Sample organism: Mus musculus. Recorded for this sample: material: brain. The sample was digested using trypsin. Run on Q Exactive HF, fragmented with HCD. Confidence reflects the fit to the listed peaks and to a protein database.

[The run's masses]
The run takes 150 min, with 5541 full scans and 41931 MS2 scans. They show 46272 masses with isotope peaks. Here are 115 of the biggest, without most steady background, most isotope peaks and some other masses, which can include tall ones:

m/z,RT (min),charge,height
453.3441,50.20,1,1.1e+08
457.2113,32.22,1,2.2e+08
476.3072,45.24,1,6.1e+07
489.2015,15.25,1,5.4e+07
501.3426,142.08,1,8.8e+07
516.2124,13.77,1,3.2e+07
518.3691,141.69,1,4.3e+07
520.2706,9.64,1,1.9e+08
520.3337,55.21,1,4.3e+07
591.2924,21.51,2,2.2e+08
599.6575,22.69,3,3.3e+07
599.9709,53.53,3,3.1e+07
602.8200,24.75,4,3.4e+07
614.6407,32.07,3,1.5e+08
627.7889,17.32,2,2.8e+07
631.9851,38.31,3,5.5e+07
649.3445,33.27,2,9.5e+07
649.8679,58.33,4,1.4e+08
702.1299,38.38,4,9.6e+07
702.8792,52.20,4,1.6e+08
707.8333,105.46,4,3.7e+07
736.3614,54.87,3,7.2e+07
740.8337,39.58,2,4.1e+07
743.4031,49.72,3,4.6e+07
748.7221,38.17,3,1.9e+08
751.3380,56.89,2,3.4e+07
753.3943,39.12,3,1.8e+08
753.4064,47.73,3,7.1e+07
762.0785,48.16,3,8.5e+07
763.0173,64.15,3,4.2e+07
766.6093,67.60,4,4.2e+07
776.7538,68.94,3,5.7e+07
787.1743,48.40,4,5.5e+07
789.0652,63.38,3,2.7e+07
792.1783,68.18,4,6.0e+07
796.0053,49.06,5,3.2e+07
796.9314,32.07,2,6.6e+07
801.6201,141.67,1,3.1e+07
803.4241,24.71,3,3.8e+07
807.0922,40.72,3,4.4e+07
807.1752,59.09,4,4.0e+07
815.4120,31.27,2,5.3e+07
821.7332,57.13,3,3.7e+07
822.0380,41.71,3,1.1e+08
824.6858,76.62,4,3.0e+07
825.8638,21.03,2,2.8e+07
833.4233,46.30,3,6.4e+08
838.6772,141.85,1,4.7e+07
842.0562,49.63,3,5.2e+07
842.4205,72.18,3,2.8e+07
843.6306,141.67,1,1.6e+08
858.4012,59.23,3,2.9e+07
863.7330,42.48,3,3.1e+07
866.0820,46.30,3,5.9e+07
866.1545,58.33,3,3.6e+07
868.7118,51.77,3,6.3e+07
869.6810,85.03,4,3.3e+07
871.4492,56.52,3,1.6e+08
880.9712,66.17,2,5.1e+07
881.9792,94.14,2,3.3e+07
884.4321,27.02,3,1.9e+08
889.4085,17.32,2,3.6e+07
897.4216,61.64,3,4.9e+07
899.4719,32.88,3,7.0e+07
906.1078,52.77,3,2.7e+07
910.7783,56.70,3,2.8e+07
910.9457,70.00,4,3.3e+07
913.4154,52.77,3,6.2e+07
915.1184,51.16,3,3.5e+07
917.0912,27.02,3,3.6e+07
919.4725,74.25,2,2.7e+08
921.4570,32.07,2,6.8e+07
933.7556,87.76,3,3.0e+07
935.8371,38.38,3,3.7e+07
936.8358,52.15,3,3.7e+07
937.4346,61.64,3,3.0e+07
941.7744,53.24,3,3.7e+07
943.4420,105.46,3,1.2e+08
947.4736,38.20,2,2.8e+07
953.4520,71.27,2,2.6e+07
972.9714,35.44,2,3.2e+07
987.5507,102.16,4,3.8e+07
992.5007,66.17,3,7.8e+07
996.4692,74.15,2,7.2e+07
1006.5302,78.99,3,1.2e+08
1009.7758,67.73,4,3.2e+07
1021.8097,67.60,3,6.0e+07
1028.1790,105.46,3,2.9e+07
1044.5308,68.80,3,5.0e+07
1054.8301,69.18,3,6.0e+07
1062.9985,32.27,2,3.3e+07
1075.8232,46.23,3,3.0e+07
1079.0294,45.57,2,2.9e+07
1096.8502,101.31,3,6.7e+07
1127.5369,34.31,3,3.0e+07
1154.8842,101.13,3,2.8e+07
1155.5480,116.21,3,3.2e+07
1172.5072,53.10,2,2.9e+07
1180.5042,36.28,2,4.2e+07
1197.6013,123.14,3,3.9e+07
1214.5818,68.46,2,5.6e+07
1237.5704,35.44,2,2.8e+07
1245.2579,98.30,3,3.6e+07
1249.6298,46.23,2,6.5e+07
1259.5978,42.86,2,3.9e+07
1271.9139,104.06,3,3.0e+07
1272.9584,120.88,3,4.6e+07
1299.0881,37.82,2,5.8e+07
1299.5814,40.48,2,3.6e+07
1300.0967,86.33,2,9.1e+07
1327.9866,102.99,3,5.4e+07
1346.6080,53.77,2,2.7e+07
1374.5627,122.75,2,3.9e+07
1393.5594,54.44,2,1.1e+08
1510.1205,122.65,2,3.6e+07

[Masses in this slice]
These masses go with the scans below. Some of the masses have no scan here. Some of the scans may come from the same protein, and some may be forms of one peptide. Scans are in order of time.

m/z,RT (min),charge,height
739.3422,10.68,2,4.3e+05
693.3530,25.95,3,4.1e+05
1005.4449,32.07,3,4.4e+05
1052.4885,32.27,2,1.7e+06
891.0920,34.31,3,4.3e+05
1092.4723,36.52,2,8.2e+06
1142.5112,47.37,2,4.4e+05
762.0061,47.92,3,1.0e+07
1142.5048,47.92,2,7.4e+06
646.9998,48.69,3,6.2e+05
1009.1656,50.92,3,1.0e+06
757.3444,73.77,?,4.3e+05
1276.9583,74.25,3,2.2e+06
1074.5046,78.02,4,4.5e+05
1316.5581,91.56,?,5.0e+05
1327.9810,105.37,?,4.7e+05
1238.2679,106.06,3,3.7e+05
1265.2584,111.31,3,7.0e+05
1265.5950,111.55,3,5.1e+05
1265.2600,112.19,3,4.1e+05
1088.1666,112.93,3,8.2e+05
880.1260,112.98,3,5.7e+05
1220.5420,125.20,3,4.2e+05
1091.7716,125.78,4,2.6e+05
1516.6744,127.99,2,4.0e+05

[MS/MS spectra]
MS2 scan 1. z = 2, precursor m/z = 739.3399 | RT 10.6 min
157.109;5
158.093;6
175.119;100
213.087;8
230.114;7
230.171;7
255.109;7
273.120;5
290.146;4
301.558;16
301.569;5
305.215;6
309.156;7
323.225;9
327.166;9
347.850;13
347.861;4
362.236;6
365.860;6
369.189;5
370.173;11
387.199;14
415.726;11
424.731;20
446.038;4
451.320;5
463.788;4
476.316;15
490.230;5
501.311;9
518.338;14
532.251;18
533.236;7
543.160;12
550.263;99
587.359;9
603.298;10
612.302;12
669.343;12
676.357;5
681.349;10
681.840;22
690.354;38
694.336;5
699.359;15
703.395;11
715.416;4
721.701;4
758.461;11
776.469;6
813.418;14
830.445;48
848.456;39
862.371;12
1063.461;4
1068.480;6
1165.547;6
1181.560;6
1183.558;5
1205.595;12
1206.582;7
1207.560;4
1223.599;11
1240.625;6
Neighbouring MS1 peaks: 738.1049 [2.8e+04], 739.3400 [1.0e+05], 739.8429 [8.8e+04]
Plausible peptides:
#1 [+304.2071]-GRS[+79.9663]QDYPDR (99%)
Ion assignments: 157.109 [y1-H2O] | 158.093 [y1-NH3] | 175.119 [y1] | 213.087 [PD internal] | 273.120 [y2-NH3] | 290.146 [y2] | 305.215 [tag ion] | 362.236 [b1] | 369.189 [y3-H2O] | 370.173 [y3-NH3] | 387.199 [y3] | 415.726 [b5-H3PO4²⁺] | 501.311 [b2-NH3] | 518.338 [b2] | 532.251 [y4-H2O] | 533.236 [y4-NH3] | 550.263 [y4] | 587.359 [b3-H3PO4] | 603.298 [b8-H3PO4²⁺] | 690.354 [precursor-H3PO4²⁺] | 715.416 [b4-H3PO4] | 830.445 [b5-H3PO4] | 862.371 [y7-H3PO4] | 1205.595 [b8-H3PO4]

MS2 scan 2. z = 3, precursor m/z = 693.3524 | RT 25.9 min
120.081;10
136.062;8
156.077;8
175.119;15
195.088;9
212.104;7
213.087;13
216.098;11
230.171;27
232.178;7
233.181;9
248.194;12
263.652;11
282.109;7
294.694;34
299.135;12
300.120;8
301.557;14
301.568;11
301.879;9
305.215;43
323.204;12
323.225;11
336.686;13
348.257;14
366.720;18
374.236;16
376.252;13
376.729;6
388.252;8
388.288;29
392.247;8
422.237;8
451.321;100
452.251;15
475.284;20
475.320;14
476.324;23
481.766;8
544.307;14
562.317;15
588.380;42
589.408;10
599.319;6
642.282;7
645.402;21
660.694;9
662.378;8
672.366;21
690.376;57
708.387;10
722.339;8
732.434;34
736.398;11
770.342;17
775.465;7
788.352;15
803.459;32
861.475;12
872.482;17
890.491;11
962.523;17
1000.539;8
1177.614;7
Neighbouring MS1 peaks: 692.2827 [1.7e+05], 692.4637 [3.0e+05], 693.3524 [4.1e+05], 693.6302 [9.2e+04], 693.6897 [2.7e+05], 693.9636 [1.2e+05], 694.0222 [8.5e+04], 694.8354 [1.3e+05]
Plausible peptides:
#1 [+304.2071]-ST[+79.9663]SQLSQTESGHK[+304.2071] (65%)
#2 [+304.2071]-S[+79.9663]TSQLSQTESGHK[+304.2071] (30%)
#3 [+304.2071]-STS[+79.9663]QLSQTESGHK[+304.2071] (5%)
Ion assignments for the first candidate: 195.088 [GH internal] | 216.098 [SQ internal] | 294.694 [y2²⁺] | 305.215 [tag ion] | 323.204 [y3²⁺] | 366.720 [y4²⁺] | 392.247 [b1] | 422.237 [y5-H2O²⁺] | 451.321 [y1] | 475.284 [b2-H3PO4] | 481.766 [y6²⁺] | 562.317 [b3-H3PO4] | 588.380 [y2] | 642.282 [b3-H2O] | 645.402 [y3] | 660.694 [precursor-H3PO4³⁺] | 690.376 [b4-H3PO4] | 732.434 [y4] | 770.342 [b4-H2O] | 788.352 [b4] | 803.459 [b5-H3PO4] | 861.475 [y5] | 890.491 [b6-H3PO4] | 962.523 [y6] | 1177.614 [y8]

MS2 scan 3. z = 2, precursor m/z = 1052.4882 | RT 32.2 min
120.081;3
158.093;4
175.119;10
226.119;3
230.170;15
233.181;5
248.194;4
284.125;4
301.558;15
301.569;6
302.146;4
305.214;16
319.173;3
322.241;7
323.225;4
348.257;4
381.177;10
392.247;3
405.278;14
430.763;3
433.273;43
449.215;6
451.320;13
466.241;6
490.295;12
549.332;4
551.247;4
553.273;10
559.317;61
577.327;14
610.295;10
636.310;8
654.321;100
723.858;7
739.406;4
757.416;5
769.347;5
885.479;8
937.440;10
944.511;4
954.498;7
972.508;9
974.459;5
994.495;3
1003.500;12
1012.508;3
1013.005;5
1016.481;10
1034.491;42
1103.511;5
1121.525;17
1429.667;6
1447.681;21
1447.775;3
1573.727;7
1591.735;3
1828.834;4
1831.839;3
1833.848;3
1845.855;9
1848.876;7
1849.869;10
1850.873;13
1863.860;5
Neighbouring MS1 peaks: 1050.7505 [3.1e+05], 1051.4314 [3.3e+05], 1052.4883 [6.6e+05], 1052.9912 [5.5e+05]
Plausible peptides:
#1 [+304.2071]-QGS[+79.9663]PTQSPPADTSFGSR (85%)
#2 [+304.2071]-QGSPT[+79.9663]QSPPADTSFGSR (5%)
Ion assignments for the first candidate: 120.081 [Imm-F] | 158.093 [y1-NH3] | 175.119 [y1] | 284.125 [PAD internal] | 302.146 [y3-NH3] | 305.214 [tag ion] | 319.173 [y3] | 381.177 [PPAD internal] | 405.278 [a1] | 433.273 [b1] | 449.215 [y4-NH3] | 466.241 [y4] | 490.295 [b2] | 553.273 [y5] | 559.317 [b3-H3PO4] | 636.310 [y6-H2O] | 654.321 [y6] | 757.416 [b5-H3PO4] | 769.347 [y7] | 885.479 [b6-H3PO4] | 937.440 [y9] | 972.508 [b7-H3PO4] | 1003.500 [precursor-H3PO4²⁺] | 1016.481 [y10-H2O] | 1034.491 [y10] | 1103.511 [y11-H2O] | 1121.525 [y11] | 1429.667 [y14-H2O] | 1447.681 [y14] | 1573.727 [y16-H3PO4]

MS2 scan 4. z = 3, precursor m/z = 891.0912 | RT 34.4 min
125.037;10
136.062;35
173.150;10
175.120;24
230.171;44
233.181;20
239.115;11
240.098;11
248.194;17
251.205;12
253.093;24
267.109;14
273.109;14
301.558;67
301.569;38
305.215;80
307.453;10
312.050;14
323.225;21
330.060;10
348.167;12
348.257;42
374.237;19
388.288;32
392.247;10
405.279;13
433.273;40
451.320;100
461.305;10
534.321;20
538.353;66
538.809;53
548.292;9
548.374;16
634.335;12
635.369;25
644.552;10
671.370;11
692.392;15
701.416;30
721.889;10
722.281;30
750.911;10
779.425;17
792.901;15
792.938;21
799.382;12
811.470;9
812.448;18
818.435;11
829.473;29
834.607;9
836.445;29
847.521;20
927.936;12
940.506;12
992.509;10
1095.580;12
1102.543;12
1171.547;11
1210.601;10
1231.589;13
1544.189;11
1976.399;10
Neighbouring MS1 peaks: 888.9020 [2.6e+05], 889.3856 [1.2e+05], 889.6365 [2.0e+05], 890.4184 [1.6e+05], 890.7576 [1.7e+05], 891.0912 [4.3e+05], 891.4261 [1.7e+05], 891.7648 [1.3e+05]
Plausible peptides:
#1 [+304.2071]-QTTGSGS[+79.9663]SQELDHEQYSK[+304.2071] picked at isotope +1 (50%)
#2 [+304.2071]-QTTGSGSS[+79.9663]QELDHEQYSK[+304.2071] picked at isotope +1 (50%)
Ion assignments for the first candidate: 305.215 [tag ion] | 405.279 [a1] | 433.273 [b1] | 451.320 [y1] | 534.321 [b2] | 538.353 [y2] | 548.292 [y6²⁺] | 635.369 [b3] | 692.392 [b4] | 701.416 [y3] | 779.425 [b5] | 811.470 [y4-H2O] | 812.448 [y4-NH3] | 818.435 [b6-H2O] | 829.473 [y4] | 836.445 [b6] | 940.506 [y5-H2O] | 1095.580 [y6] | 1210.601 [y7]

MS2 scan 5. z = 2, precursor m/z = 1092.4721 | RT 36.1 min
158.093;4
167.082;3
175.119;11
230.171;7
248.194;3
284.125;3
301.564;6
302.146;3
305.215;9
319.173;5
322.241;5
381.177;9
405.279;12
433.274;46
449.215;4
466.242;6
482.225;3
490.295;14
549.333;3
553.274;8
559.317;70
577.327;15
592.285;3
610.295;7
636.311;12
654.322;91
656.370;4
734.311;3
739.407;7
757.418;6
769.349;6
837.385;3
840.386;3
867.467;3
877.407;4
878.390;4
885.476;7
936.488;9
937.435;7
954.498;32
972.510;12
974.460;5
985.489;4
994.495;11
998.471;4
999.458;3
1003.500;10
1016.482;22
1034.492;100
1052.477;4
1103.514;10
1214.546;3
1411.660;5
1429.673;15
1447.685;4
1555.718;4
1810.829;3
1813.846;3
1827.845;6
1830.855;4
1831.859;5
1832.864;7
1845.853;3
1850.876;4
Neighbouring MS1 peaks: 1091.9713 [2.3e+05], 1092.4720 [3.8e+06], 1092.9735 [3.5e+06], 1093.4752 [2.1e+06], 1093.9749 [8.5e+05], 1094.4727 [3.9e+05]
Relative to scan 3, this peptide measures about 79.97 Da heavier. Shared peaks include scan 3's y1, y3, y4, y5, y6, y7, y9 and y10.
Plausible peptides:
#1 [+304.2071]-QGS[+79.9663]PTQS[+79.9663]PPADTSFGSR (95%)
Ion assignments: 158.093 [y1-NH3] | 175.119 [y1] | 284.125 [PAD internal] | 302.146 [y3-NH3] | 305.215 [tag ion] | 319.173 [y3] | 381.177 [PPAD internal] | 405.279 [a1] | 433.274 [b1] | 449.215 [y4-NH3] | 466.242 [y4] | 482.225 [PPADT internal] | 490.295 [b2] | 553.274 [y5] | 559.317 [b3-H3PO4] | 636.311 [y6-H2O] | 654.322 [y6] | 656.370 [b4-H3PO4] | 757.418 [b5-H3PO4] | 769.349 [y7] | 837.385 [b5-H2O] | 840.386 [y8] | 885.476 [b6-H3PO4] | 937.435 [y9] | 1016.482 [y10-H2O] | 1034.492 [y10] | 1052.477 [b7-H3PO4] | 1103.514 [y11-H3PO4] | 1429.673 [y14-H3PO4]

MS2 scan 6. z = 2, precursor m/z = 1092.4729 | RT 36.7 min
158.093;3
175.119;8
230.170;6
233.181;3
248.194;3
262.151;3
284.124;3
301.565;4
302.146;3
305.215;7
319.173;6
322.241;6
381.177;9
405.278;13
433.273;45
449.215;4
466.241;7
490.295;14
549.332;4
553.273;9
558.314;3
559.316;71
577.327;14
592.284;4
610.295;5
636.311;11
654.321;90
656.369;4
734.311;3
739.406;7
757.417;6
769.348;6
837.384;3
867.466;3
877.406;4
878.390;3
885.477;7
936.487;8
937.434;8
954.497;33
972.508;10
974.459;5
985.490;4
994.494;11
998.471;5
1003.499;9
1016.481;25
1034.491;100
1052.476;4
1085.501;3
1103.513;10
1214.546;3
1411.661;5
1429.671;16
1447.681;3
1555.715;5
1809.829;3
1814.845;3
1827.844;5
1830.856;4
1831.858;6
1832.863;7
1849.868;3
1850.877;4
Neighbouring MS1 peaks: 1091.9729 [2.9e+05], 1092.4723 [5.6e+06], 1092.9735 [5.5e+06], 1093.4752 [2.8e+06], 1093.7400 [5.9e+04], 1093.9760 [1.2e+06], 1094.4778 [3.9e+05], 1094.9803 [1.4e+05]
Same precursor as scan 5. Recurring here: scan 5's y1, y3, y4, y5, y6, y7, y9 and y10.
Plausible peptides:
#1 [+304.2071]-QGS[+79.9663]PTQS[+79.9663]PPADTSFGSR (95%)
Ion assignments: 158.093 [y1-NH3] | 175.119 [y1] | 262.151 [y2] | 284.124 [PAD internal] | 302.146 [y3-NH3] | 305.215 [tag ion] | 319.173 [y3] | 381.177 [PPAD internal] | 405.278 [a1] | 433.273 [b1] | 449.215 [y4-NH3] | 466.241 [y4] | 490.295 [b2] | 553.273 [y5] | 559.316 [b3-H3PO4] | 636.311 [y6-H2O] | 654.321 [y6] | 656.369 [b4-H3PO4] | 757.417 [b5-H3PO4] | 769.348 [y7] | 837.384 [b5-H2O] | 885.477 [b6-H3PO4] | 937.434 [y9] | 1016.481 [y10-H2O] | 1034.491 [y10] | 1052.476 [b7-H3PO4] | 1103.513 [y11-H3PO4] | 1429.671 [y14-H3PO4]

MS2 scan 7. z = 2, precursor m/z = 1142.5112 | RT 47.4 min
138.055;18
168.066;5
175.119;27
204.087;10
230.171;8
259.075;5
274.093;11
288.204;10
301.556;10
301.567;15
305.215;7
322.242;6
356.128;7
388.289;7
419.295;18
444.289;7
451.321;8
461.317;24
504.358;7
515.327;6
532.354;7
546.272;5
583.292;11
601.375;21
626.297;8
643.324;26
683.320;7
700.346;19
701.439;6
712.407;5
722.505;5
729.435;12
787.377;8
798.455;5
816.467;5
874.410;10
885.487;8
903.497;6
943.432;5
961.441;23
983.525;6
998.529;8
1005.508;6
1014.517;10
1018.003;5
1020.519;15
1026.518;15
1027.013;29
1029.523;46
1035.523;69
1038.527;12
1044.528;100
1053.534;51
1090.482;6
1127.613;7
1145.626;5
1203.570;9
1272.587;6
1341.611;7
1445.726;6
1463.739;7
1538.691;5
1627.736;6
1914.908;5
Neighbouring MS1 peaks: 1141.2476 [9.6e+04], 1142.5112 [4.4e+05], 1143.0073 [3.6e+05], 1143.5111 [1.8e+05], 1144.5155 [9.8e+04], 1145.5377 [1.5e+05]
Plausible peptides:
#1 [+304.2071]-RAS[+79.9663]QSS[+79.9663]LESSSGPPC[+58.0055]IR (65%)
#2 [+304.2071]-RAS[+79.9663]QSSLES[+79.9663]SSGPPC[+58.0055]IR (10%)
#3 [+304.2071]-RASQS[+79.9663]S[+79.9663]LESSSGPPC[+58.0055]IR (10%)
Ion assignments for the first candidate: 175.119 [y1] | 288.204 [y2] | 305.215 [tag ion] | 356.128 [PPC[+58.0055] internal] | 461.317 [b1] | 504.358 [a2] | 515.327 [b2-NH3] | 532.354 [b2] | 546.272 [y4] | 601.375 [b3-H3PO4] | 626.297 [y5-NH3] | 643.324 [y5] | 683.320 [y6-NH3] | 700.346 [y6] | 729.435 [b4-H3PO4] | 787.377 [y7] | 816.467 [b5-H3PO4] | 874.410 [y8] | 943.432 [y9-H2O] | 961.441 [y9] | 1090.482 [y10] | 1203.570 [y11] | 1272.587 [y12-H3PO4]

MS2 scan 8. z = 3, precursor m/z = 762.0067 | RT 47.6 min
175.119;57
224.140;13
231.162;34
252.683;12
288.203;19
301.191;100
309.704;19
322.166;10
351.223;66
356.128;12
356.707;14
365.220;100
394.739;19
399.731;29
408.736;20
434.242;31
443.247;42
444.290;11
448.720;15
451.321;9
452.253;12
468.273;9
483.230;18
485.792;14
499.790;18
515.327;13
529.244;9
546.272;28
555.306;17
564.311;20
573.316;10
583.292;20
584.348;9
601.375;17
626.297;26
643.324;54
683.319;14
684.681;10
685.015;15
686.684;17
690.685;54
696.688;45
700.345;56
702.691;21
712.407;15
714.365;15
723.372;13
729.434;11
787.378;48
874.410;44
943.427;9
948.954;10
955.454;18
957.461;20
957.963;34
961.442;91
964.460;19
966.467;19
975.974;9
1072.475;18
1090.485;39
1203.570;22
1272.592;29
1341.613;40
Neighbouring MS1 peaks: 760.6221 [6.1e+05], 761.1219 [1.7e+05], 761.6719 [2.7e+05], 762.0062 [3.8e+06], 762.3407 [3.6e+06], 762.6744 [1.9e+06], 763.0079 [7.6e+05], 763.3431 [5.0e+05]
Plausible peptides:
#1 [+304.2071]-RAS[+79.9663]QSS[+79.9663]LESSSGPPC[+58.0055]IR (70%)
#2 [+304.2071]-RAS[+79.9663]QS[+79.9663]SLESSSGPPC[+58.0055]IR (20%)
Ion assignments for the first candidate: 175.119 [y1] | 231.162 [b1²⁺] | 288.203 [y2] | 301.191 [b3-H3PO4²⁺] | 322.166 [y5²⁺] | 356.128 [PPC[+58.0055] internal] | 365.220 [b4-H3PO4²⁺] | 408.736 [b5-H3PO4²⁺] | 448.720 [b5-H2O²⁺] | 515.327 [b2-NH3] | 529.244 [y4-NH3] | 546.272 [y4] | 601.375 [b3-H3PO4] | 626.297 [y5-NH3] | 643.324 [y5] | 683.319 [y6-NH3] | 700.345 [y6] | 729.434 [b4-H3PO4] | 787.378 [y7] | 874.410 [y8] | 943.427 [y9-H2O] | 961.442 [y9] | 1072.475 [y10-H2O] | 1090.485 [y10] | 1203.570 [y11] | 1272.592 [y12-H3PO4]

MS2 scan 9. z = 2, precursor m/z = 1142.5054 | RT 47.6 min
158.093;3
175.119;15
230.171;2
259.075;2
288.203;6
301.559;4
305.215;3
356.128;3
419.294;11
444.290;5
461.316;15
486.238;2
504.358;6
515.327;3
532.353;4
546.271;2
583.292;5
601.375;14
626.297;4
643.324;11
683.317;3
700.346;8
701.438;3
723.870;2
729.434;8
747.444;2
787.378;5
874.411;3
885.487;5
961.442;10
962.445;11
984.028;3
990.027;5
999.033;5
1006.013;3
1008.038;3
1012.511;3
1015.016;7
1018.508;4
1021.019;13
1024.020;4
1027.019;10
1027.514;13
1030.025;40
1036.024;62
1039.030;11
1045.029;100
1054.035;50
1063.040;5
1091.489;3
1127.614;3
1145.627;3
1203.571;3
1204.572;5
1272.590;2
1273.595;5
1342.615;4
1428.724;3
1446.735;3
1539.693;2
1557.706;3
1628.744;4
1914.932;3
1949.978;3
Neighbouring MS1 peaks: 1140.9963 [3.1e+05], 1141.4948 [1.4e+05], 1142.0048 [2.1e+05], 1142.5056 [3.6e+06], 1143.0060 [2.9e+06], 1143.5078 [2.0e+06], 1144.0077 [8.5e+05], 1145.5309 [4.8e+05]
Plausible peptides:
#1 [+304.2071]-RASQS[+79.9663]S[+79.9663]LESSSGPPC[+58.0055]IR (40%)
#2 [+304.2071]-RAS[+79.9663]QSS[+79.9663]LESSSGPPC[+58.0055]IR (35%)
#3 [+304.2071]-RAS[+79.9663]QS[+79.9663]SLESSSGPPC[+58.0055]IR (10%)
Ion assignments for the first candidate: 158.093 [y1-NH3] | 175.119 [y1] | 288.203 [y2] | 305.215 [tag ion] | 356.128 [PPC[+58.0055] internal] | 461.316 [b1] | 504.358 [a2] | 515.327 [b2-NH3] | 532.353 [b2] | 546.271 [y4] | 601.375 [b3-H2O] | 626.297 [y5-NH3] | 643.324 [y5] | 683.317 [y6-NH3] | 700.346 [y6] | 729.434 [b4-H2O] | 747.444 [b4] | 787.378 [y7] | 874.411 [y8] | 961.442 [y9] | 962.445 [y9 isotope] | 1203.571 [y11] | 1272.590 [y12-H3PO4]

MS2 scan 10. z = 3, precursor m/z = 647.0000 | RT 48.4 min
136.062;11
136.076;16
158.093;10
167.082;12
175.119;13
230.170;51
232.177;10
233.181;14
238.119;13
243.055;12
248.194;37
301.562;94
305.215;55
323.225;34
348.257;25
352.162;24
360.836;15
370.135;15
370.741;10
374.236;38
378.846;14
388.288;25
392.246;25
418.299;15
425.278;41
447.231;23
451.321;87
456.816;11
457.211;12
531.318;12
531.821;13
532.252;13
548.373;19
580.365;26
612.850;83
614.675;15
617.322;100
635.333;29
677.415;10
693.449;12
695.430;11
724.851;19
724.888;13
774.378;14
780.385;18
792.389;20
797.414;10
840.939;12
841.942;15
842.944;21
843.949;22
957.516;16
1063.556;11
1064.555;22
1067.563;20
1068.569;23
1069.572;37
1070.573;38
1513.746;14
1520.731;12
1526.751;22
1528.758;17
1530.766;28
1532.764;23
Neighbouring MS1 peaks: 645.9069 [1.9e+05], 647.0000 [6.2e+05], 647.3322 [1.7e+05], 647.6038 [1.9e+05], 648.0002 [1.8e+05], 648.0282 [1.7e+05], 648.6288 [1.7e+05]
Plausible peptides:
#1 [+304.2071]-S[+79.9663]QDYPDRLEK[+304.2071] (98%)
Ion assignments: 136.076 [Imm-Y] | 305.215 [tag ion] | 425.278 [y4²⁺] | 451.321 [y1] | 531.318 [y6²⁺] | 531.821 [y6²⁺ isotope] | 532.252 [YPDR internal] | 580.365 [y2] | 612.850 [y7²⁺] | 617.322 [b3-H3PO4] | 693.449 [y3] | 780.385 [b4-H3PO4]

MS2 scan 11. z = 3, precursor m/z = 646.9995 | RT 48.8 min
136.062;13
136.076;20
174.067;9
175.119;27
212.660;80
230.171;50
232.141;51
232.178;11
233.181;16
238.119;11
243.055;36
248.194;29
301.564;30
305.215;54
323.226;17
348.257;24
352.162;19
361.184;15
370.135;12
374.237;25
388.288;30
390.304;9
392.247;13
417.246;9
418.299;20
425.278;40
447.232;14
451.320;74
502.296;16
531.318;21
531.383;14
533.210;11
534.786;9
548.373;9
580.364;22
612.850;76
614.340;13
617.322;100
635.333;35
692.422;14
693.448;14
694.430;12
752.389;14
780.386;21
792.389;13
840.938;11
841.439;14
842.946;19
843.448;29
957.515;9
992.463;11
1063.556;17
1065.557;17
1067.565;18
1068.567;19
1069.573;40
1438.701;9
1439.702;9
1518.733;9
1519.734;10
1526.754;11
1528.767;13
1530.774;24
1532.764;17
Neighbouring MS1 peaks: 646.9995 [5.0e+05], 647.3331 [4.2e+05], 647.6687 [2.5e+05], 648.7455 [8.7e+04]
Same precursor as scan 10 and at about the same time. Shared peaks include that scan's y1, y2, y3, y4²⁺, y6²⁺ and y7²⁺.
Plausible peptides:
#1 [+304.2071]-S[+79.9663]QDYPDRLEK[+304.2071] (99%)
Ion assignments: 136.076 [Imm-Y] | 305.215 [tag ion] | 425.278 [y4²⁺] | 451.320 [y1] | 502.296 [b2-H3PO4] | 531.318 [y6²⁺] | 580.364 [y2] | 612.850 [y7²⁺] | 614.340 [precursor-H3PO4³⁺] | 617.322 [b3-H3PO4] | 693.448 [y3] | 780.386 [b4-H3PO4] | 992.463 [b6-H3PO4]

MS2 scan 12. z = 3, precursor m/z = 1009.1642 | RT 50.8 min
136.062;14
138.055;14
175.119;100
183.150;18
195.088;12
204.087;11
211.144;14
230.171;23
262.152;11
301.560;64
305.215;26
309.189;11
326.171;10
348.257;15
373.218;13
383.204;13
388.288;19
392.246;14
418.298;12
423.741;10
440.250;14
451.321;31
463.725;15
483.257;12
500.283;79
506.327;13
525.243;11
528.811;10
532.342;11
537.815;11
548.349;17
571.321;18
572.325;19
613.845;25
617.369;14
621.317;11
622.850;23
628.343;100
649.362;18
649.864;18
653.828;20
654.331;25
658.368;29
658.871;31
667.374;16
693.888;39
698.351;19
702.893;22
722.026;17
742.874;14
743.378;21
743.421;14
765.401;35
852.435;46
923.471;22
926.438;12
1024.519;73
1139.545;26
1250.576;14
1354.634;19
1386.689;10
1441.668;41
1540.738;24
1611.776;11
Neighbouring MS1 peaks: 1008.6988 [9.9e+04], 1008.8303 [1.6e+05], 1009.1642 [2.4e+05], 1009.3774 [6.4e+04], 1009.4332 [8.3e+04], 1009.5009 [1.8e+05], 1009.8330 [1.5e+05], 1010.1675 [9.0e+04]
Plausible peptides:
#1 [+304.2071]-SRS[+79.9663]QTPLSTAAVSSQDTASHGAPLDR picked at isotope +1 (98%)
Ion assignments: 175.119 [y1] | 183.150 [PL-CO internal] | 195.088 [HG internal] | 211.144 [PL internal] | 305.215 [tag ion] | 309.189 [b3-H3PO4²⁺] | 326.171 [PLD internal] | 373.218 [b4-H3PO4²⁺] | 383.204 [y7²⁺] | 392.246 [b1] | 423.741 [b5-H3PO4²⁺] | 440.250 [QTPL internal] | 463.725 [b5-H2O²⁺] | 483.257 [y4-NH3] | 500.283 [y4] | 528.811 [b7-H3PO4²⁺] | 548.349 [b2] | 571.321 [y5] | 572.325 [b8-H3PO4²⁺] | 617.369 [b3-H3PO4] | 621.317 [b8²⁺] | 622.850 [b9-H3PO4²⁺] | 628.343 [y6] | 658.368 [b10-H3PO4²⁺] | 658.871 [b10-H3PO4²⁺ isotope] | 693.888 [b11-H3PO4²⁺] | 698.351 [b10-H2O²⁺] | 742.874 [b11²⁺] | 743.378 [b11²⁺ isotope] | 743.421 [b12-H3PO4²⁺] | 765.401 [y7] | 852.435 [y8] | 923.471 [y9] | 926.438 [b5-H2O] | 1024.519 [y10] | 1139.545 [y11] | 1250.576 [y12-NH3] | 1354.634 [y13] | 1441.668 [y14] | 1540.738 [y15] | 1611.776 [y16]

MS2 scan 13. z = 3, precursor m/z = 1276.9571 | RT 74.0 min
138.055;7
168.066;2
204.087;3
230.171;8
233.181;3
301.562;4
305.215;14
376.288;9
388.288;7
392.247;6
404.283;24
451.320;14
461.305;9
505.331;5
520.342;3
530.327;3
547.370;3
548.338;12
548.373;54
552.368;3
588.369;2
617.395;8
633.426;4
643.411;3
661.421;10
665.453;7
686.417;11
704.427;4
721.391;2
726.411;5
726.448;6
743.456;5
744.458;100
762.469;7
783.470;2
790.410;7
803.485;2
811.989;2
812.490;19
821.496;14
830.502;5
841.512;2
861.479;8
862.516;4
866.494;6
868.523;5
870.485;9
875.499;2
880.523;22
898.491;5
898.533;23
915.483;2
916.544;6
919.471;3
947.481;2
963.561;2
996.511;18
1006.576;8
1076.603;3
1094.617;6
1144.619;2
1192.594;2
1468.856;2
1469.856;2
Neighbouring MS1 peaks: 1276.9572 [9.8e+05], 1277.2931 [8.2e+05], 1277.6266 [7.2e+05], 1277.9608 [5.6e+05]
Plausible peptides:
#1 [+304.2071]-SRSSEHSSIRTLC[+58.0055]SM[+15.9949]HHLAPGGS[+79.9663]APPSPLLTR picked at isotope +1 (25%)
#2 [+304.2071]-SRS[+79.9663]SEHSSIRTLC[+58.0055]SM[+15.9949]HHLAPGGSAPPSPLLTR picked at isotope +1 (5%)
#3 [+304.2071]-SRSSEHSSIRTLC[+58.0055]S[+79.9663]M[+15.9949]HHLAPGGSAPPSPLLTR picked at isotope +1 (5%)
#4 [+304.2071]-SRSSEHSS[+79.9663]IRTLC[+58.0055]SM[+15.9949]HHLAPGGSAPPSPLLTR picked at isotope +1 (5%)
Ion assignments for the first candidate: 305.215 [tag ion] | 392.247 [b1] | 548.338 [b2] | 686.417 [y6] | 783.470 [y7] | 862.516 [y8-H2O] | 880.523 [y8] | 947.481 [b14²⁺]

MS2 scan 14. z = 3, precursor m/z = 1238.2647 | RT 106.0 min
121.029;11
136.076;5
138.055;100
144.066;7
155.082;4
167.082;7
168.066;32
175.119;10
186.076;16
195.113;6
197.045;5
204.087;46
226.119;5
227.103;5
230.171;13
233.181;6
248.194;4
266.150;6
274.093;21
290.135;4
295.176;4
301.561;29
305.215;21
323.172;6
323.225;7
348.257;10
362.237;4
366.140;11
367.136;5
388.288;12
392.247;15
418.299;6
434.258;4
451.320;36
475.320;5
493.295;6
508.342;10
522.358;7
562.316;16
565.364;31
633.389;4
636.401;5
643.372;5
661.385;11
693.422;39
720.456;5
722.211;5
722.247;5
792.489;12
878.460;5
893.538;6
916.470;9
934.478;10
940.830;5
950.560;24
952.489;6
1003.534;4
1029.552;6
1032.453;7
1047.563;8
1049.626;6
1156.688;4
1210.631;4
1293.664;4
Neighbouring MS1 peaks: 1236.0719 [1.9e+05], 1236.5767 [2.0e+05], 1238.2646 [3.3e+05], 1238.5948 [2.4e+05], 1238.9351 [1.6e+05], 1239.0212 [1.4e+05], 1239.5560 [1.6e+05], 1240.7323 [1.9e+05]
Plausible peptides:
#1 [+304.2071]-STS[+79.9663]VSGEIYTLEHNDGSQSDTAVGTVGAGGK[+304.2071] (65%)
#2 [+304.2071]-STSVS[+79.9663]GEIYTLEHNDGSQSDTAVGTVGAGGK[+304.2071] (30%)
Ion assignments for the first candidate: 136.076 [Imm-Y] | 305.215 [tag ion] | 367.136 [HND internal] | 392.247 [b1] | 451.320 [y1] | 493.295 [b2] | 508.342 [y2] | 562.316 [b3-H3PO4] | 565.364 [y3] | 636.401 [y4] | 661.385 [b4-H3PO4] | 693.422 [y5] | 792.489 [y6] | 893.538 [y7] | 934.478 [b7-H3PO4] | 950.560 [y8] | 1032.453 [b7] | 1047.563 [b8-H3PO4] | 1049.626 [y9] | 1210.631 [b9-H3PO4]

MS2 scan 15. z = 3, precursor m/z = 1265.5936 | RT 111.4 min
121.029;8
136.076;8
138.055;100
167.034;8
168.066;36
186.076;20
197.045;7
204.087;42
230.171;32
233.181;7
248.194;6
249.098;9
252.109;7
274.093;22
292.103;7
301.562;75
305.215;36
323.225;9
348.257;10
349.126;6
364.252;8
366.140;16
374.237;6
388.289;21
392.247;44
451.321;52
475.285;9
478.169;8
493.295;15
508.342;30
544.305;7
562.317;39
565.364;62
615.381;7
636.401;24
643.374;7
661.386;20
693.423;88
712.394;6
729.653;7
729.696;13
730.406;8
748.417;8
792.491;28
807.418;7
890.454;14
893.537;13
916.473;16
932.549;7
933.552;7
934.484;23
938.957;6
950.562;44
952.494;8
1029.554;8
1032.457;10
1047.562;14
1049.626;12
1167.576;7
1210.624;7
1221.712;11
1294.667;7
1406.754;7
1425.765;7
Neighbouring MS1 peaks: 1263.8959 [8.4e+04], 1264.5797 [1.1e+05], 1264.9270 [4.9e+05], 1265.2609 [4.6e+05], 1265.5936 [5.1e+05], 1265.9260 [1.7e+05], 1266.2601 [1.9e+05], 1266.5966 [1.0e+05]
Plausible peptides:
#1 [+304.2071]-STS[+79.9663]VSGEIYTLEHNDGS[+79.9663]QSDTAVGTVGAGGK[+304.2071] picked at isotope +2 (25%)
#2 [+304.2071]-STS[+79.9663]VSGEIYTLEHNDGSQS[+79.9663]DTAVGTVGAGGK[+304.2071] picked at isotope +2 (20%)
#3 [+304.2071]-STS[+79.9663]VSGEIYT[+79.9663]LEHNDGSQSDTAVGTVGAGGK[+304.2071] picked at isotope +2 (15%)
#4 [+304.2071]-STSVS[+79.9663]GEIYTLEHNDGS[+79.9663]QSDTAVGTVGAGGK[+304.2071] picked at isotope +2 (10%)
Ion assignments for the first candidate: 136.076 [Imm-Y] | 252.109 [HN internal] | 305.215 [tag ion] | 364.252 [a1] | 392.247 [b1] | 451.321 [y1] | 475.285 [b2-H2O] | 493.295 [b2] | 508.342 [y2] | 562.317 [b3-H3PO4] | 565.364 [y3] | 636.401 [y4] | 661.386 [b4-H3PO4] | 693.423 [y5] | 712.394 [y13²⁺] | 748.417 [b5-H3PO4] | 792.491 [y6] | 893.537 [y7] | 932.549 [y8-H2O] | 933.552 [y8-H2O isotope] | 934.484 [b7-H3PO4] | 950.562 [y8] | 1032.457 [b7] | 1047.562 [b8-H3PO4] | 1049.626 [y9] | 1210.624 [b9-H3PO4] | 1221.712 [y11] | 1406.754 [y13-NH3]

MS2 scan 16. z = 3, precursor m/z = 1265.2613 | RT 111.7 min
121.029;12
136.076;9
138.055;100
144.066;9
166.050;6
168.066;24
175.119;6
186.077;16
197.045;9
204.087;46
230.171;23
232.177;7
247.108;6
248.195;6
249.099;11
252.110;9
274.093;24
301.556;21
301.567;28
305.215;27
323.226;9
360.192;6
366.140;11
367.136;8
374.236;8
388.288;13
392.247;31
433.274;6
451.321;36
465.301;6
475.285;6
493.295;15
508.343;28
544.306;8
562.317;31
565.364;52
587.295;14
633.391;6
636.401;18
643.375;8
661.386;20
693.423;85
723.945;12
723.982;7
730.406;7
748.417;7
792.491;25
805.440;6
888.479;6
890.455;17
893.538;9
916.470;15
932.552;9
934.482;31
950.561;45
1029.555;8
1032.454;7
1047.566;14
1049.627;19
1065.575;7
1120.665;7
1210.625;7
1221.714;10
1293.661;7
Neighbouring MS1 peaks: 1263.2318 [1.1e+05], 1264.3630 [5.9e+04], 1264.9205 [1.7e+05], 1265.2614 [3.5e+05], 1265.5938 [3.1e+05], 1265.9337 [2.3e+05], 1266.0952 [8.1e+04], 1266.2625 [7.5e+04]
Plausible peptides:
#1 [+304.2071]-STS[+79.9663]VSGEIYTLEHNDGS[+79.9663]QSDTAVGTVGAGGK[+304.2071] picked at isotope +1 (25%)
#2 [+304.2071]-STS[+79.9663]VSGEIYTLEHNDGSQS[+79.9663]DTAVGTVGAGGK[+304.2071] picked at isotope +1 (20%)
#3 [+304.2071]-STS[+79.9663]VSGEIYT[+79.9663]LEHNDGSQSDTAVGTVGAGGK[+304.2071] picked at isotope +1 (15%)
#4 [+304.2071]-STSVS[+79.9663]GEIYTLEHNDGS[+79.9663]QSDTAVGTVGAGGK[+304.2071] picked at isotope +1 (10%)
Ion assignments for the first candidate: 136.076 [Imm-Y] | 252.110 [HN internal] | 305.215 [tag ion] | 367.136 [HND internal] | 392.247 [b1] | 451.321 [y1] | 465.301 [a2] | 475.285 [b2-H2O] | 493.295 [b2] | 508.343 [y2] | 562.317 [b3-H3PO4] | 565.364 [y3] | 636.401 [y4] | 661.386 [b4-H3PO4] | 693.423 [y5] | 748.417 [b5-H3PO4] | 792.491 [y6] | 805.440 [b6-H3PO4] | 893.538 [y7] | 932.552 [y8-H2O] | 934.482 [b7-H3PO4] | 950.561 [y8] | 1032.454 [b7] | 1047.566 [b8-H3PO4] | 1049.627 [y9] | 1120.665 [y10] | 1210.625 [b9-H3PO4] | 1221.714 [y11]

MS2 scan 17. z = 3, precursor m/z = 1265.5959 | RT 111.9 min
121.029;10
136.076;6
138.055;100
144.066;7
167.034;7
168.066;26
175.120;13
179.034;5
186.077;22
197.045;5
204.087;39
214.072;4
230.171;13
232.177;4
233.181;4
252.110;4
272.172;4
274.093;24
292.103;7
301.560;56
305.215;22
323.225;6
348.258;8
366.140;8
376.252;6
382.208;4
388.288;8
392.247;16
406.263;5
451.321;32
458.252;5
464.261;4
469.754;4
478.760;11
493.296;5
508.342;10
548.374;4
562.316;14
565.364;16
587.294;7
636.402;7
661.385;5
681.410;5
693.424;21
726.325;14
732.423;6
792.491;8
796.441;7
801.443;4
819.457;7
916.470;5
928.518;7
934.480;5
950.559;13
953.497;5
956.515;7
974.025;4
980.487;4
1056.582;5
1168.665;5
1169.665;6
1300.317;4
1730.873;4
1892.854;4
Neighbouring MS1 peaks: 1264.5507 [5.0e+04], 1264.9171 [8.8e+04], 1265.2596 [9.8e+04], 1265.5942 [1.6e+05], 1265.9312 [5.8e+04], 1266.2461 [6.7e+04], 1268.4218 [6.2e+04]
Plausible peptides:
#1 [+304.2071]-STS[+79.9663]VSGEIY[+79.9663]TLEHNDGSQSDTAVGTVGAGGK[+304.2071] picked at isotope +2 (15%)
#2 [+304.2071]-STS[+79.9663]VSGEIYTLEHNDGS[+79.9663]QSDTAVGTVGAGGK[+304.2071] picked at isotope +2 (10%)
#3 [+304.2071]-STS[+79.9663]VSGEIYTLEHNDGSQS[+79.9663]DTAVGTVGAGGK[+304.2071] picked at isotope +2 (10%)
#4 [+304.2071]-STS[+79.9663]VSGEIYT[+79.9663]LEHNDGSQSDTAVGTVGAGGK[+304.2071] picked at isotope +2 (10%)
Ion assignments for the first candidate: 136.076 [Imm-Y] | 305.215 [tag ion] | 392.247 [b1] | 451.321 [y1] | 493.296 [b2] | 508.342 [y2] | 562.316 [b3-H3PO4] | 565.364 [y3] | 636.402 [y4] | 661.385 [b4-H3PO4] | 693.424 [y5] | 792.491 [y6] | 934.480 [b7-H3PO4] | 950.559 [y8]

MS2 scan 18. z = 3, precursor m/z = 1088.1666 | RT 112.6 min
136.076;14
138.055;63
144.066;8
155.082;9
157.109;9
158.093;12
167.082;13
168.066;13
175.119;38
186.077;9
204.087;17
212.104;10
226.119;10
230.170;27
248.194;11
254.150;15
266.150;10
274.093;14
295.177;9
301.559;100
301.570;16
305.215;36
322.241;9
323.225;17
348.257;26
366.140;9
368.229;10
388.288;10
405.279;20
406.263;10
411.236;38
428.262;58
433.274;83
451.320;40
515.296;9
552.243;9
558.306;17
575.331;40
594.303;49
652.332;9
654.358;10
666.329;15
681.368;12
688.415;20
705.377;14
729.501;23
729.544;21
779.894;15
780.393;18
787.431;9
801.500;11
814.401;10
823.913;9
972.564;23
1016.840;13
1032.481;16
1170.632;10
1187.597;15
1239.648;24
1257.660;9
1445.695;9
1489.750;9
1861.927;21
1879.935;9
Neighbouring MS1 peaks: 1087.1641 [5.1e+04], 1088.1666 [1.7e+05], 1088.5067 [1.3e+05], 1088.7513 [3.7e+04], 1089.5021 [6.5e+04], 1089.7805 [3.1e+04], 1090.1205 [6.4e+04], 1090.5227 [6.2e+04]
Plausible peptides:
#1 [+304.2071]-QPS[+79.9663]RESTDGSINSYSS[+79.9663]EGNLIFPGVR picked at isotope +1 (30%)
#2 [+304.2071]-QPSRES[+79.9663]TDGSINSYSS[+79.9663]EGNLIFPGVR picked at isotope +1 (20%)
#3 [+304.2071]-QPSREST[+79.9663]DGSINSYSS[+79.9663]EGNLIFPGVR picked at isotope +1 (10%)
#4 [+304.2071]-QPS[+79.9663]RESTDGSINSYS[+79.9663]SEGNLIFPGVR picked at isotope +1 (10%)
Ion assignments for the first candidate: 136.076 [Imm-Y] | 157.109 [y1-H2O] | 158.093 [y1-NH3] | 175.119 [y1] | 254.150 [PGV internal] | 305.215 [tag ion] | 405.279 [a1] | 411.236 [y4-NH3] | 428.262 [y4] | 433.274 [b1] | 558.306 [y5-NH3] | 575.331 [y5] | 594.303 [b8-H3PO4²⁺] | 666.329 [b10-H3PO4²⁺] | 688.415 [y6] | 779.894 [b12-H3PO4²⁺] | 780.393 [b12-H3PO4²⁺ isotope] | 801.500 [y7] | 972.564 [y9] | 1170.632 [y11-H3PO4] | 1187.597 [b8-H3PO4] | 1257.660 [y12-H3PO4]

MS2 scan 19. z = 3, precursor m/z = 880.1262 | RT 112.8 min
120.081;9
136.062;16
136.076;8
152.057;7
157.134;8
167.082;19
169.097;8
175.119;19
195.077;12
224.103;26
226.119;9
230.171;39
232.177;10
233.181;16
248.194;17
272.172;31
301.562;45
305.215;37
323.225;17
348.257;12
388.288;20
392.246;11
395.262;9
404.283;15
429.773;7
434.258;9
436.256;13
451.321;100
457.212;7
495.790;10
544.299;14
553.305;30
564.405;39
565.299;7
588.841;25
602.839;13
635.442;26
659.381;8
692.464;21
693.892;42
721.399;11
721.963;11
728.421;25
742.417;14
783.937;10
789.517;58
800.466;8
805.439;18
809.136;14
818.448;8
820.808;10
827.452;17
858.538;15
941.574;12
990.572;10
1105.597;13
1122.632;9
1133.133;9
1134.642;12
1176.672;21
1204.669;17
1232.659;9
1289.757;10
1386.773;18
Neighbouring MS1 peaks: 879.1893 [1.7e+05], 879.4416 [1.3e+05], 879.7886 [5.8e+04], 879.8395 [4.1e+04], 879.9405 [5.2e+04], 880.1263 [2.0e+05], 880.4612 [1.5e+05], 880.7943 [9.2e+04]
Plausible peptides:
#1 [+304.2071]-MERPSISVIS[+79.9663]PTS[+79.9663]PGALK[+304.2071] (99%)
Ion assignments: 226.119 [PGA internal] | 305.215 [tag ion] | 395.262 [y5²⁺] | 429.773 [y6-H3PO4²⁺] | 436.256 [b1] | 451.321 [y1] | 544.299 [b7-H2O²⁺] | 553.305 [b7²⁺] | 564.405 [y2] | 565.299 [b2] | 602.839 [b8²⁺] | 635.442 [y3] | 659.381 [b9²⁺] | 692.464 [y4] | 693.892 [b10-H3PO4²⁺] | 721.399 [b3] | 742.417 [b11-H3PO4²⁺] | 789.517 [y5] | 818.448 [b4] | 858.538 [y6-H3PO4] | 1105.597 [b7] | 1176.672 [a8] | 1204.669 [b8] | 1386.773 [b10-H3PO4]

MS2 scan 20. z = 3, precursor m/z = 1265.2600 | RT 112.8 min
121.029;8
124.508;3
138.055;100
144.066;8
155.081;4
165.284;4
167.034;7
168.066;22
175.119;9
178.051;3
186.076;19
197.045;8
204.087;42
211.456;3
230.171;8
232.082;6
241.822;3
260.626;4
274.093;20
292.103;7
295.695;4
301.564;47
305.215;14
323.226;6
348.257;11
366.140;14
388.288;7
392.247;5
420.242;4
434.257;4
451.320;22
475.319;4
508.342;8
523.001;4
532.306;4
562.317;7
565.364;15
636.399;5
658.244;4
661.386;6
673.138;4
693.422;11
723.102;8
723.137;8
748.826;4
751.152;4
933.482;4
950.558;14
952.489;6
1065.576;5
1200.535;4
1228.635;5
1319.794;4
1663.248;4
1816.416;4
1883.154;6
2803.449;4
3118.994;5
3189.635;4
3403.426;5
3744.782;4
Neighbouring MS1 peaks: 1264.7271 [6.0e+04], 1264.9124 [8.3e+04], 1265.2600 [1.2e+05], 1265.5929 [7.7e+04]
Plausible peptides:
#1 [+304.2071]-STSVSGEIYTLEHNDGSQS[+79.9663]DT[+79.9663]AVGTVGAGGK[+304.2071] picked at isotope +1 (20%)
#2 [+304.2071]-STSVSGEIYTLEHNDGS[+79.9663]QS[+79.9663]DTAVGTVGAGGK[+304.2071] picked at isotope +1 (15%)
#3 [+304.2071]-STSVSGEIYTLEHNDGS[+79.9663]QSDT[+79.9663]AVGTVGAGGK[+304.2071] picked at isotope +1 (15%)
#4 [+304.2071]-STSVSGEIYT[+79.9663]LEHNDGSQS[+79.9663]DTAVGTVGAGGK[+304.2071] picked at isotope +1 (10%)
Ion assignments for the first candidate: 305.215 [tag ion] | 392.247 [b1] | 451.320 [y1] | 508.342 [y2] | 562.317 [b3-H2O] | 565.364 [y3] | 636.399 [y4] | 661.386 [b4-H2O] | 693.422 [y5] | 950.558 [y8] | 952.489 [b7] | 1065.576 [b8] | 1228.635 [b9]

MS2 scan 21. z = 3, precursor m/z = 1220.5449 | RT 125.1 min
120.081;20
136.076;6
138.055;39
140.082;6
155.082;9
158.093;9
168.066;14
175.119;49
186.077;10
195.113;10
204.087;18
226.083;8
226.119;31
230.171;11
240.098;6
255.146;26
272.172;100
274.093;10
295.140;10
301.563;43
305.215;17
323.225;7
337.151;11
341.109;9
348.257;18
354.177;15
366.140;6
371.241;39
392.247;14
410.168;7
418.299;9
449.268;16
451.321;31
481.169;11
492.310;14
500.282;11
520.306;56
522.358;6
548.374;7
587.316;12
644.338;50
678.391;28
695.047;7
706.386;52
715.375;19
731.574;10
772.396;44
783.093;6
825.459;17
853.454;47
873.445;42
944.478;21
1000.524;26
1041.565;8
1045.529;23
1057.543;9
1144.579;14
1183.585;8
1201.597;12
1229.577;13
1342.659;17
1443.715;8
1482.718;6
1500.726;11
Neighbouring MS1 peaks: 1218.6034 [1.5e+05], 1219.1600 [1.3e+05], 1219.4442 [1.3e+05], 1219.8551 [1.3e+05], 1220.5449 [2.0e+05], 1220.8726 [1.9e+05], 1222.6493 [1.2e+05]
Plausible peptides:
#1 [+304.2071]-SGAWFFGSGPQQPS[+79.9663]QDGTLS[+79.9663]DTATGAGSEVPR (95%)
Ion assignments: 120.081 [Imm-F] | 155.082 [GP internal] | 158.093 [y1-NH3] | 175.119 [y1] | 226.119 [PQ internal] | 255.146 [y2-NH3] | 272.172 [y2] | 305.215 [tag ion] | 354.177 [PQQ internal] | 371.241 [y3] | 392.247 [b1] | 449.268 [b2] | 492.310 [a3] | 500.282 [y4] | 520.306 [b3] | 587.316 [y5] | 644.338 [y6] | 678.391 [a4] | 706.386 [b4] | 715.375 [y7] | 772.396 [y8] | 825.459 [a5] | 853.454 [b5] | 873.445 [y9] | 944.478 [y10] | 1000.524 [b6] | 1045.529 [y11] | 1057.543 [b7] | 1144.579 [b8] | 1183.585 [b9-H2O] | 1201.597 [b9] | 1229.577 [y13-H3PO4] | 1342.659 [y14-H3PO4] | 1443.715 [y15-H3PO4] | 1500.726 [y16-H3PO4]

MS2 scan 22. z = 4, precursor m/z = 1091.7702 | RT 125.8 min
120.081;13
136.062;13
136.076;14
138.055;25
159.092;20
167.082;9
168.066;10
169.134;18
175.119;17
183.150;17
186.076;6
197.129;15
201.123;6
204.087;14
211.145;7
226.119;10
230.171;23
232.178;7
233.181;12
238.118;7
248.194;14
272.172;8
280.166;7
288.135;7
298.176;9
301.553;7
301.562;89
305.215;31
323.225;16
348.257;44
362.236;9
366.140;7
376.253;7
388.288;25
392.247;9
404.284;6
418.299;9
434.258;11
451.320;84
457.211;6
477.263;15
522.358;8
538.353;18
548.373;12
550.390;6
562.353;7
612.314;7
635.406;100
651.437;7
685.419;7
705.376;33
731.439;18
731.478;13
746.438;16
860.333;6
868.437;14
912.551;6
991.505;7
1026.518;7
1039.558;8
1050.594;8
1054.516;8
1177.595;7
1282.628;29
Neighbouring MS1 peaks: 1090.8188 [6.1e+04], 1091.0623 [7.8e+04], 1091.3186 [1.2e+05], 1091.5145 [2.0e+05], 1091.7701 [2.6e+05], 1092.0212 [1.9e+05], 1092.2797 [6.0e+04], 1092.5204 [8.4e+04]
Plausible peptides:
#1 [+304.2071]-GDLDYWLDPATWHS[+79.9663]RETS[+79.9663]PISSHPVTWQPSK[+304.2071] picked at isotope +2 (15%)
#2 [+304.2071]-GDLDYWLDPATWHSRETS[+79.9663]PISS[+79.9663]HPVTWQPSK[+304.2071] picked at isotope +2 (10%)
#3 [+304.2071]-GDLDYWLDPATWHSRETS[+79.9663]PIS[+79.9663]SHPVTWQPSK[+304.2071] picked at isotope +2 (10%)
#4 [+304.2071]-GDLDYWLDPATWHSRET[+79.9663]S[+79.9663]PISSHPVTWQPSK[+304.2071] picked at isotope +2 (10%)
Ion assignments for the first candidate: 136.076 [Imm-Y] | 159.092 [Imm-W] | 280.166 [PIS-H2O internal] | 298.176 [PIS internal] | 305.215 [tag ion] | 362.236 [b1] | 451.320 [y1] | 477.263 [b2] | 538.353 [y2] | 562.353 [a3] | 612.314 [PVTWQ internal] | 635.406 [y3] | 705.376 [b4] | 746.438 [y4-NH3] | 868.437 [b5] | 1026.518 [a6] | 1050.594 [y6] | 1054.516 [b6] | 1282.628 [b8]

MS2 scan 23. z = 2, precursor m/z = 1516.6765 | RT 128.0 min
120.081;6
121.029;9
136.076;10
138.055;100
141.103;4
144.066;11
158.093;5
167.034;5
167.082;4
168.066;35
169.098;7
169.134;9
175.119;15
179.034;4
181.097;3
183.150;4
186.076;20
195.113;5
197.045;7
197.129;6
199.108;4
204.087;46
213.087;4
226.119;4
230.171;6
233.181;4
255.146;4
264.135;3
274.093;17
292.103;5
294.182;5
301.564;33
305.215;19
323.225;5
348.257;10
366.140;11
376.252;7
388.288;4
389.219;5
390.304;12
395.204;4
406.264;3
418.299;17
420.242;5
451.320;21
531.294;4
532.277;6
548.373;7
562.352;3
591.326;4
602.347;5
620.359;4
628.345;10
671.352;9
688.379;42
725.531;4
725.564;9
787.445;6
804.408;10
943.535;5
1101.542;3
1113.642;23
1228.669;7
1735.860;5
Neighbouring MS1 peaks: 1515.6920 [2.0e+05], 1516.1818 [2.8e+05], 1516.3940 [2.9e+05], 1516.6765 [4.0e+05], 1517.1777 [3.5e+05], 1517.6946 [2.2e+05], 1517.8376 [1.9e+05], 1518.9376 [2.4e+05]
Plausible peptides:
#1 [+304.2071]-ISDS[+79.9663]DISDY[+79.9663]EVDDGIGVVPPVGYR picked at isotope +1 (55%)
#2 [+304.2071]-ISDS[+79.9663]DIS[+79.9663]DYEVDDGIGVVPPVGYR picked at isotope +1 (20%)
#3 [+304.2071]-ISDSDIS[+79.9663]DY[+79.9663]EVDDGIGVVPPVGYR picked at isotope +1 (10%)
Ion assignments for the first candidate: 136.076 [Imm-Y] | 158.093 [y1-NH3] | 175.119 [y1] | 294.182 [VPP internal] | 305.215 [tag ion] | 390.304 [a1] | 395.204 [y3] | 418.299 [b1] | 591.326 [y5] | 602.347 [b3-H2O] | 620.359 [b3] | 671.352 [y6-NH3] | 688.379 [y6] | 787.445 [y7] | 804.408 [b5-H3PO4] | 943.535 [y9] | 1113.642 [y11] | 1228.669 [y12]

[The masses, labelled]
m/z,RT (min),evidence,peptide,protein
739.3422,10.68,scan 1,[+304.2071]-GRS[+79.9663]QDYPDR,Rims1
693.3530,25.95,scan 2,[+304.2071]-ST[+79.9663]SQLSQTESGHK[+304.2071] (site uncertain),Rims1
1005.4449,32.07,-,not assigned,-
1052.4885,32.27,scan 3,[+304.2071]-QGS[+79.9663]PTQSPPADTSFGSR (site uncertain),Rims1
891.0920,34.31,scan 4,[+304.2071]-QTTGSGS[+79.9663]SQELDHEQYSK[+304.2071] picked at isotope +1 (site uncertain),Rims1
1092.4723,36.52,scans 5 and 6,[+304.2071]-QGS[+79.9663]PTQS[+79.9663]PPADTSFGSR,Rims1
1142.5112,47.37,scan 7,[+304.2071]-RAS[+79.9663]QSS[+79.9663]LESSSGPPC[+58.0055]IR (site uncertain),Rims1
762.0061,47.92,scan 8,[+304.2071]-RAS[+79.9663]QSS[+79.9663]LESSSGPPC[+58.0055]IR (site uncertain),Rims1
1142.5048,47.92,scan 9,[+304.2071]-RASQS[+79.9663]S[+79.9663]LESSSGPPC[+58.0055]IR (site uncertain),Rims1
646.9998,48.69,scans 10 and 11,[+304.2071]-S[+79.9663]QDYPDRLEK[+304.2071],Rims1
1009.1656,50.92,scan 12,[+304.2071]-SRS[+79.9663]QTPLSTAAVSSQDTASHGAPLDR picked at isotope +1,Rims1
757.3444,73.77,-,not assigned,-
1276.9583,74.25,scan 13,[+304.2071]-SRSSEHSSIRTLC[+58.0055]SM[+15.9949]HHLAPGGS[+79.9663]APPSPLLTR picked at isotope +1 (only a guess),"Rims1, if the peptide is right"
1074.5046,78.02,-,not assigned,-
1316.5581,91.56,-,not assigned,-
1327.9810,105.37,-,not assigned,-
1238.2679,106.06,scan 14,[+304.2071]-STS[+79.9663]VSGEIYTLEHNDGSQSDTAVGTVGAGGK[+304.2071] (site uncertain),Rims1
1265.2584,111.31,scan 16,[+304.2071]-STS[+79.9663]VSGEIYTLEHNDGS[+79.9663]QSDTAVGTVGAGGK[+304.2071] picked at isotope +1 (only a guess),"Rims1, if the peptide is right"
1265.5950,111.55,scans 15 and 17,[+304.2071]-STS[+79.9663]VSGEIYTLEHNDGS[+79.9663]QSDTAVGTVGAGGK[+304.2071] picked at isotope +2 (only a guess),"Rims1, if the peptide is right"
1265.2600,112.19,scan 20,[+304.2071]-STSVSGEIYTLEHNDGSQS[+79.9663]DT[+79.9663]AVGTVGAGGK[+304.2071] picked at isotope +1 (only a guess),"Rims1, if the peptide is right"
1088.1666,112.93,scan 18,[+304.2071]-QPS[+79.9663]RESTDGSINSYSS[+79.9663]EGNLIFPGVR picked at isotope +1 (only a guess),"Rims1, if the peptide is right"
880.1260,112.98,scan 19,[+304.2071]-MERPSISVIS[+79.9663]PTS[+79.9663]PGALK[+304.2071],Rims1
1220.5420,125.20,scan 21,[+304.2071]-SGAWFFGSGPQQPS[+79.9663]QDGTLS[+79.9663]DTATGAGSEVPR,Rims1
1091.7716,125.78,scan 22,[+304.2071]-GDLDYWLDPATWHS[+79.9663]RETS[+79.9663]PISSHPVTWQPSK[+304.2071] picked at isotope +2 (only a guess),"Rims1, if the peptide is right"
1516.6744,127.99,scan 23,[+304.2071]-ISDS[+79.9663]DISDY[+79.9663]EVDDGIGVVPPVGYR picked at isotope +1 (site uncertain),Rims1

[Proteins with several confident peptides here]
- Scans 1, 2, 3, 4, 5, 6, 7, 8, 9, 10, 11, 12, 14, 19, 21 and 23: 11 peptides of Regulating synaptic membrane exocytosis protein 1 (Rims1, Q99NE5). These scans cover residues 198-229, 239-264, 344-355, 554-571, 739-762, 1021-1037, 1075-1092, 1169-1199, 1219-1231 and 1446-1462 of its 1463 residues. Scans 13, 15, 16, 17, 18, 20 and 22 may belong here too.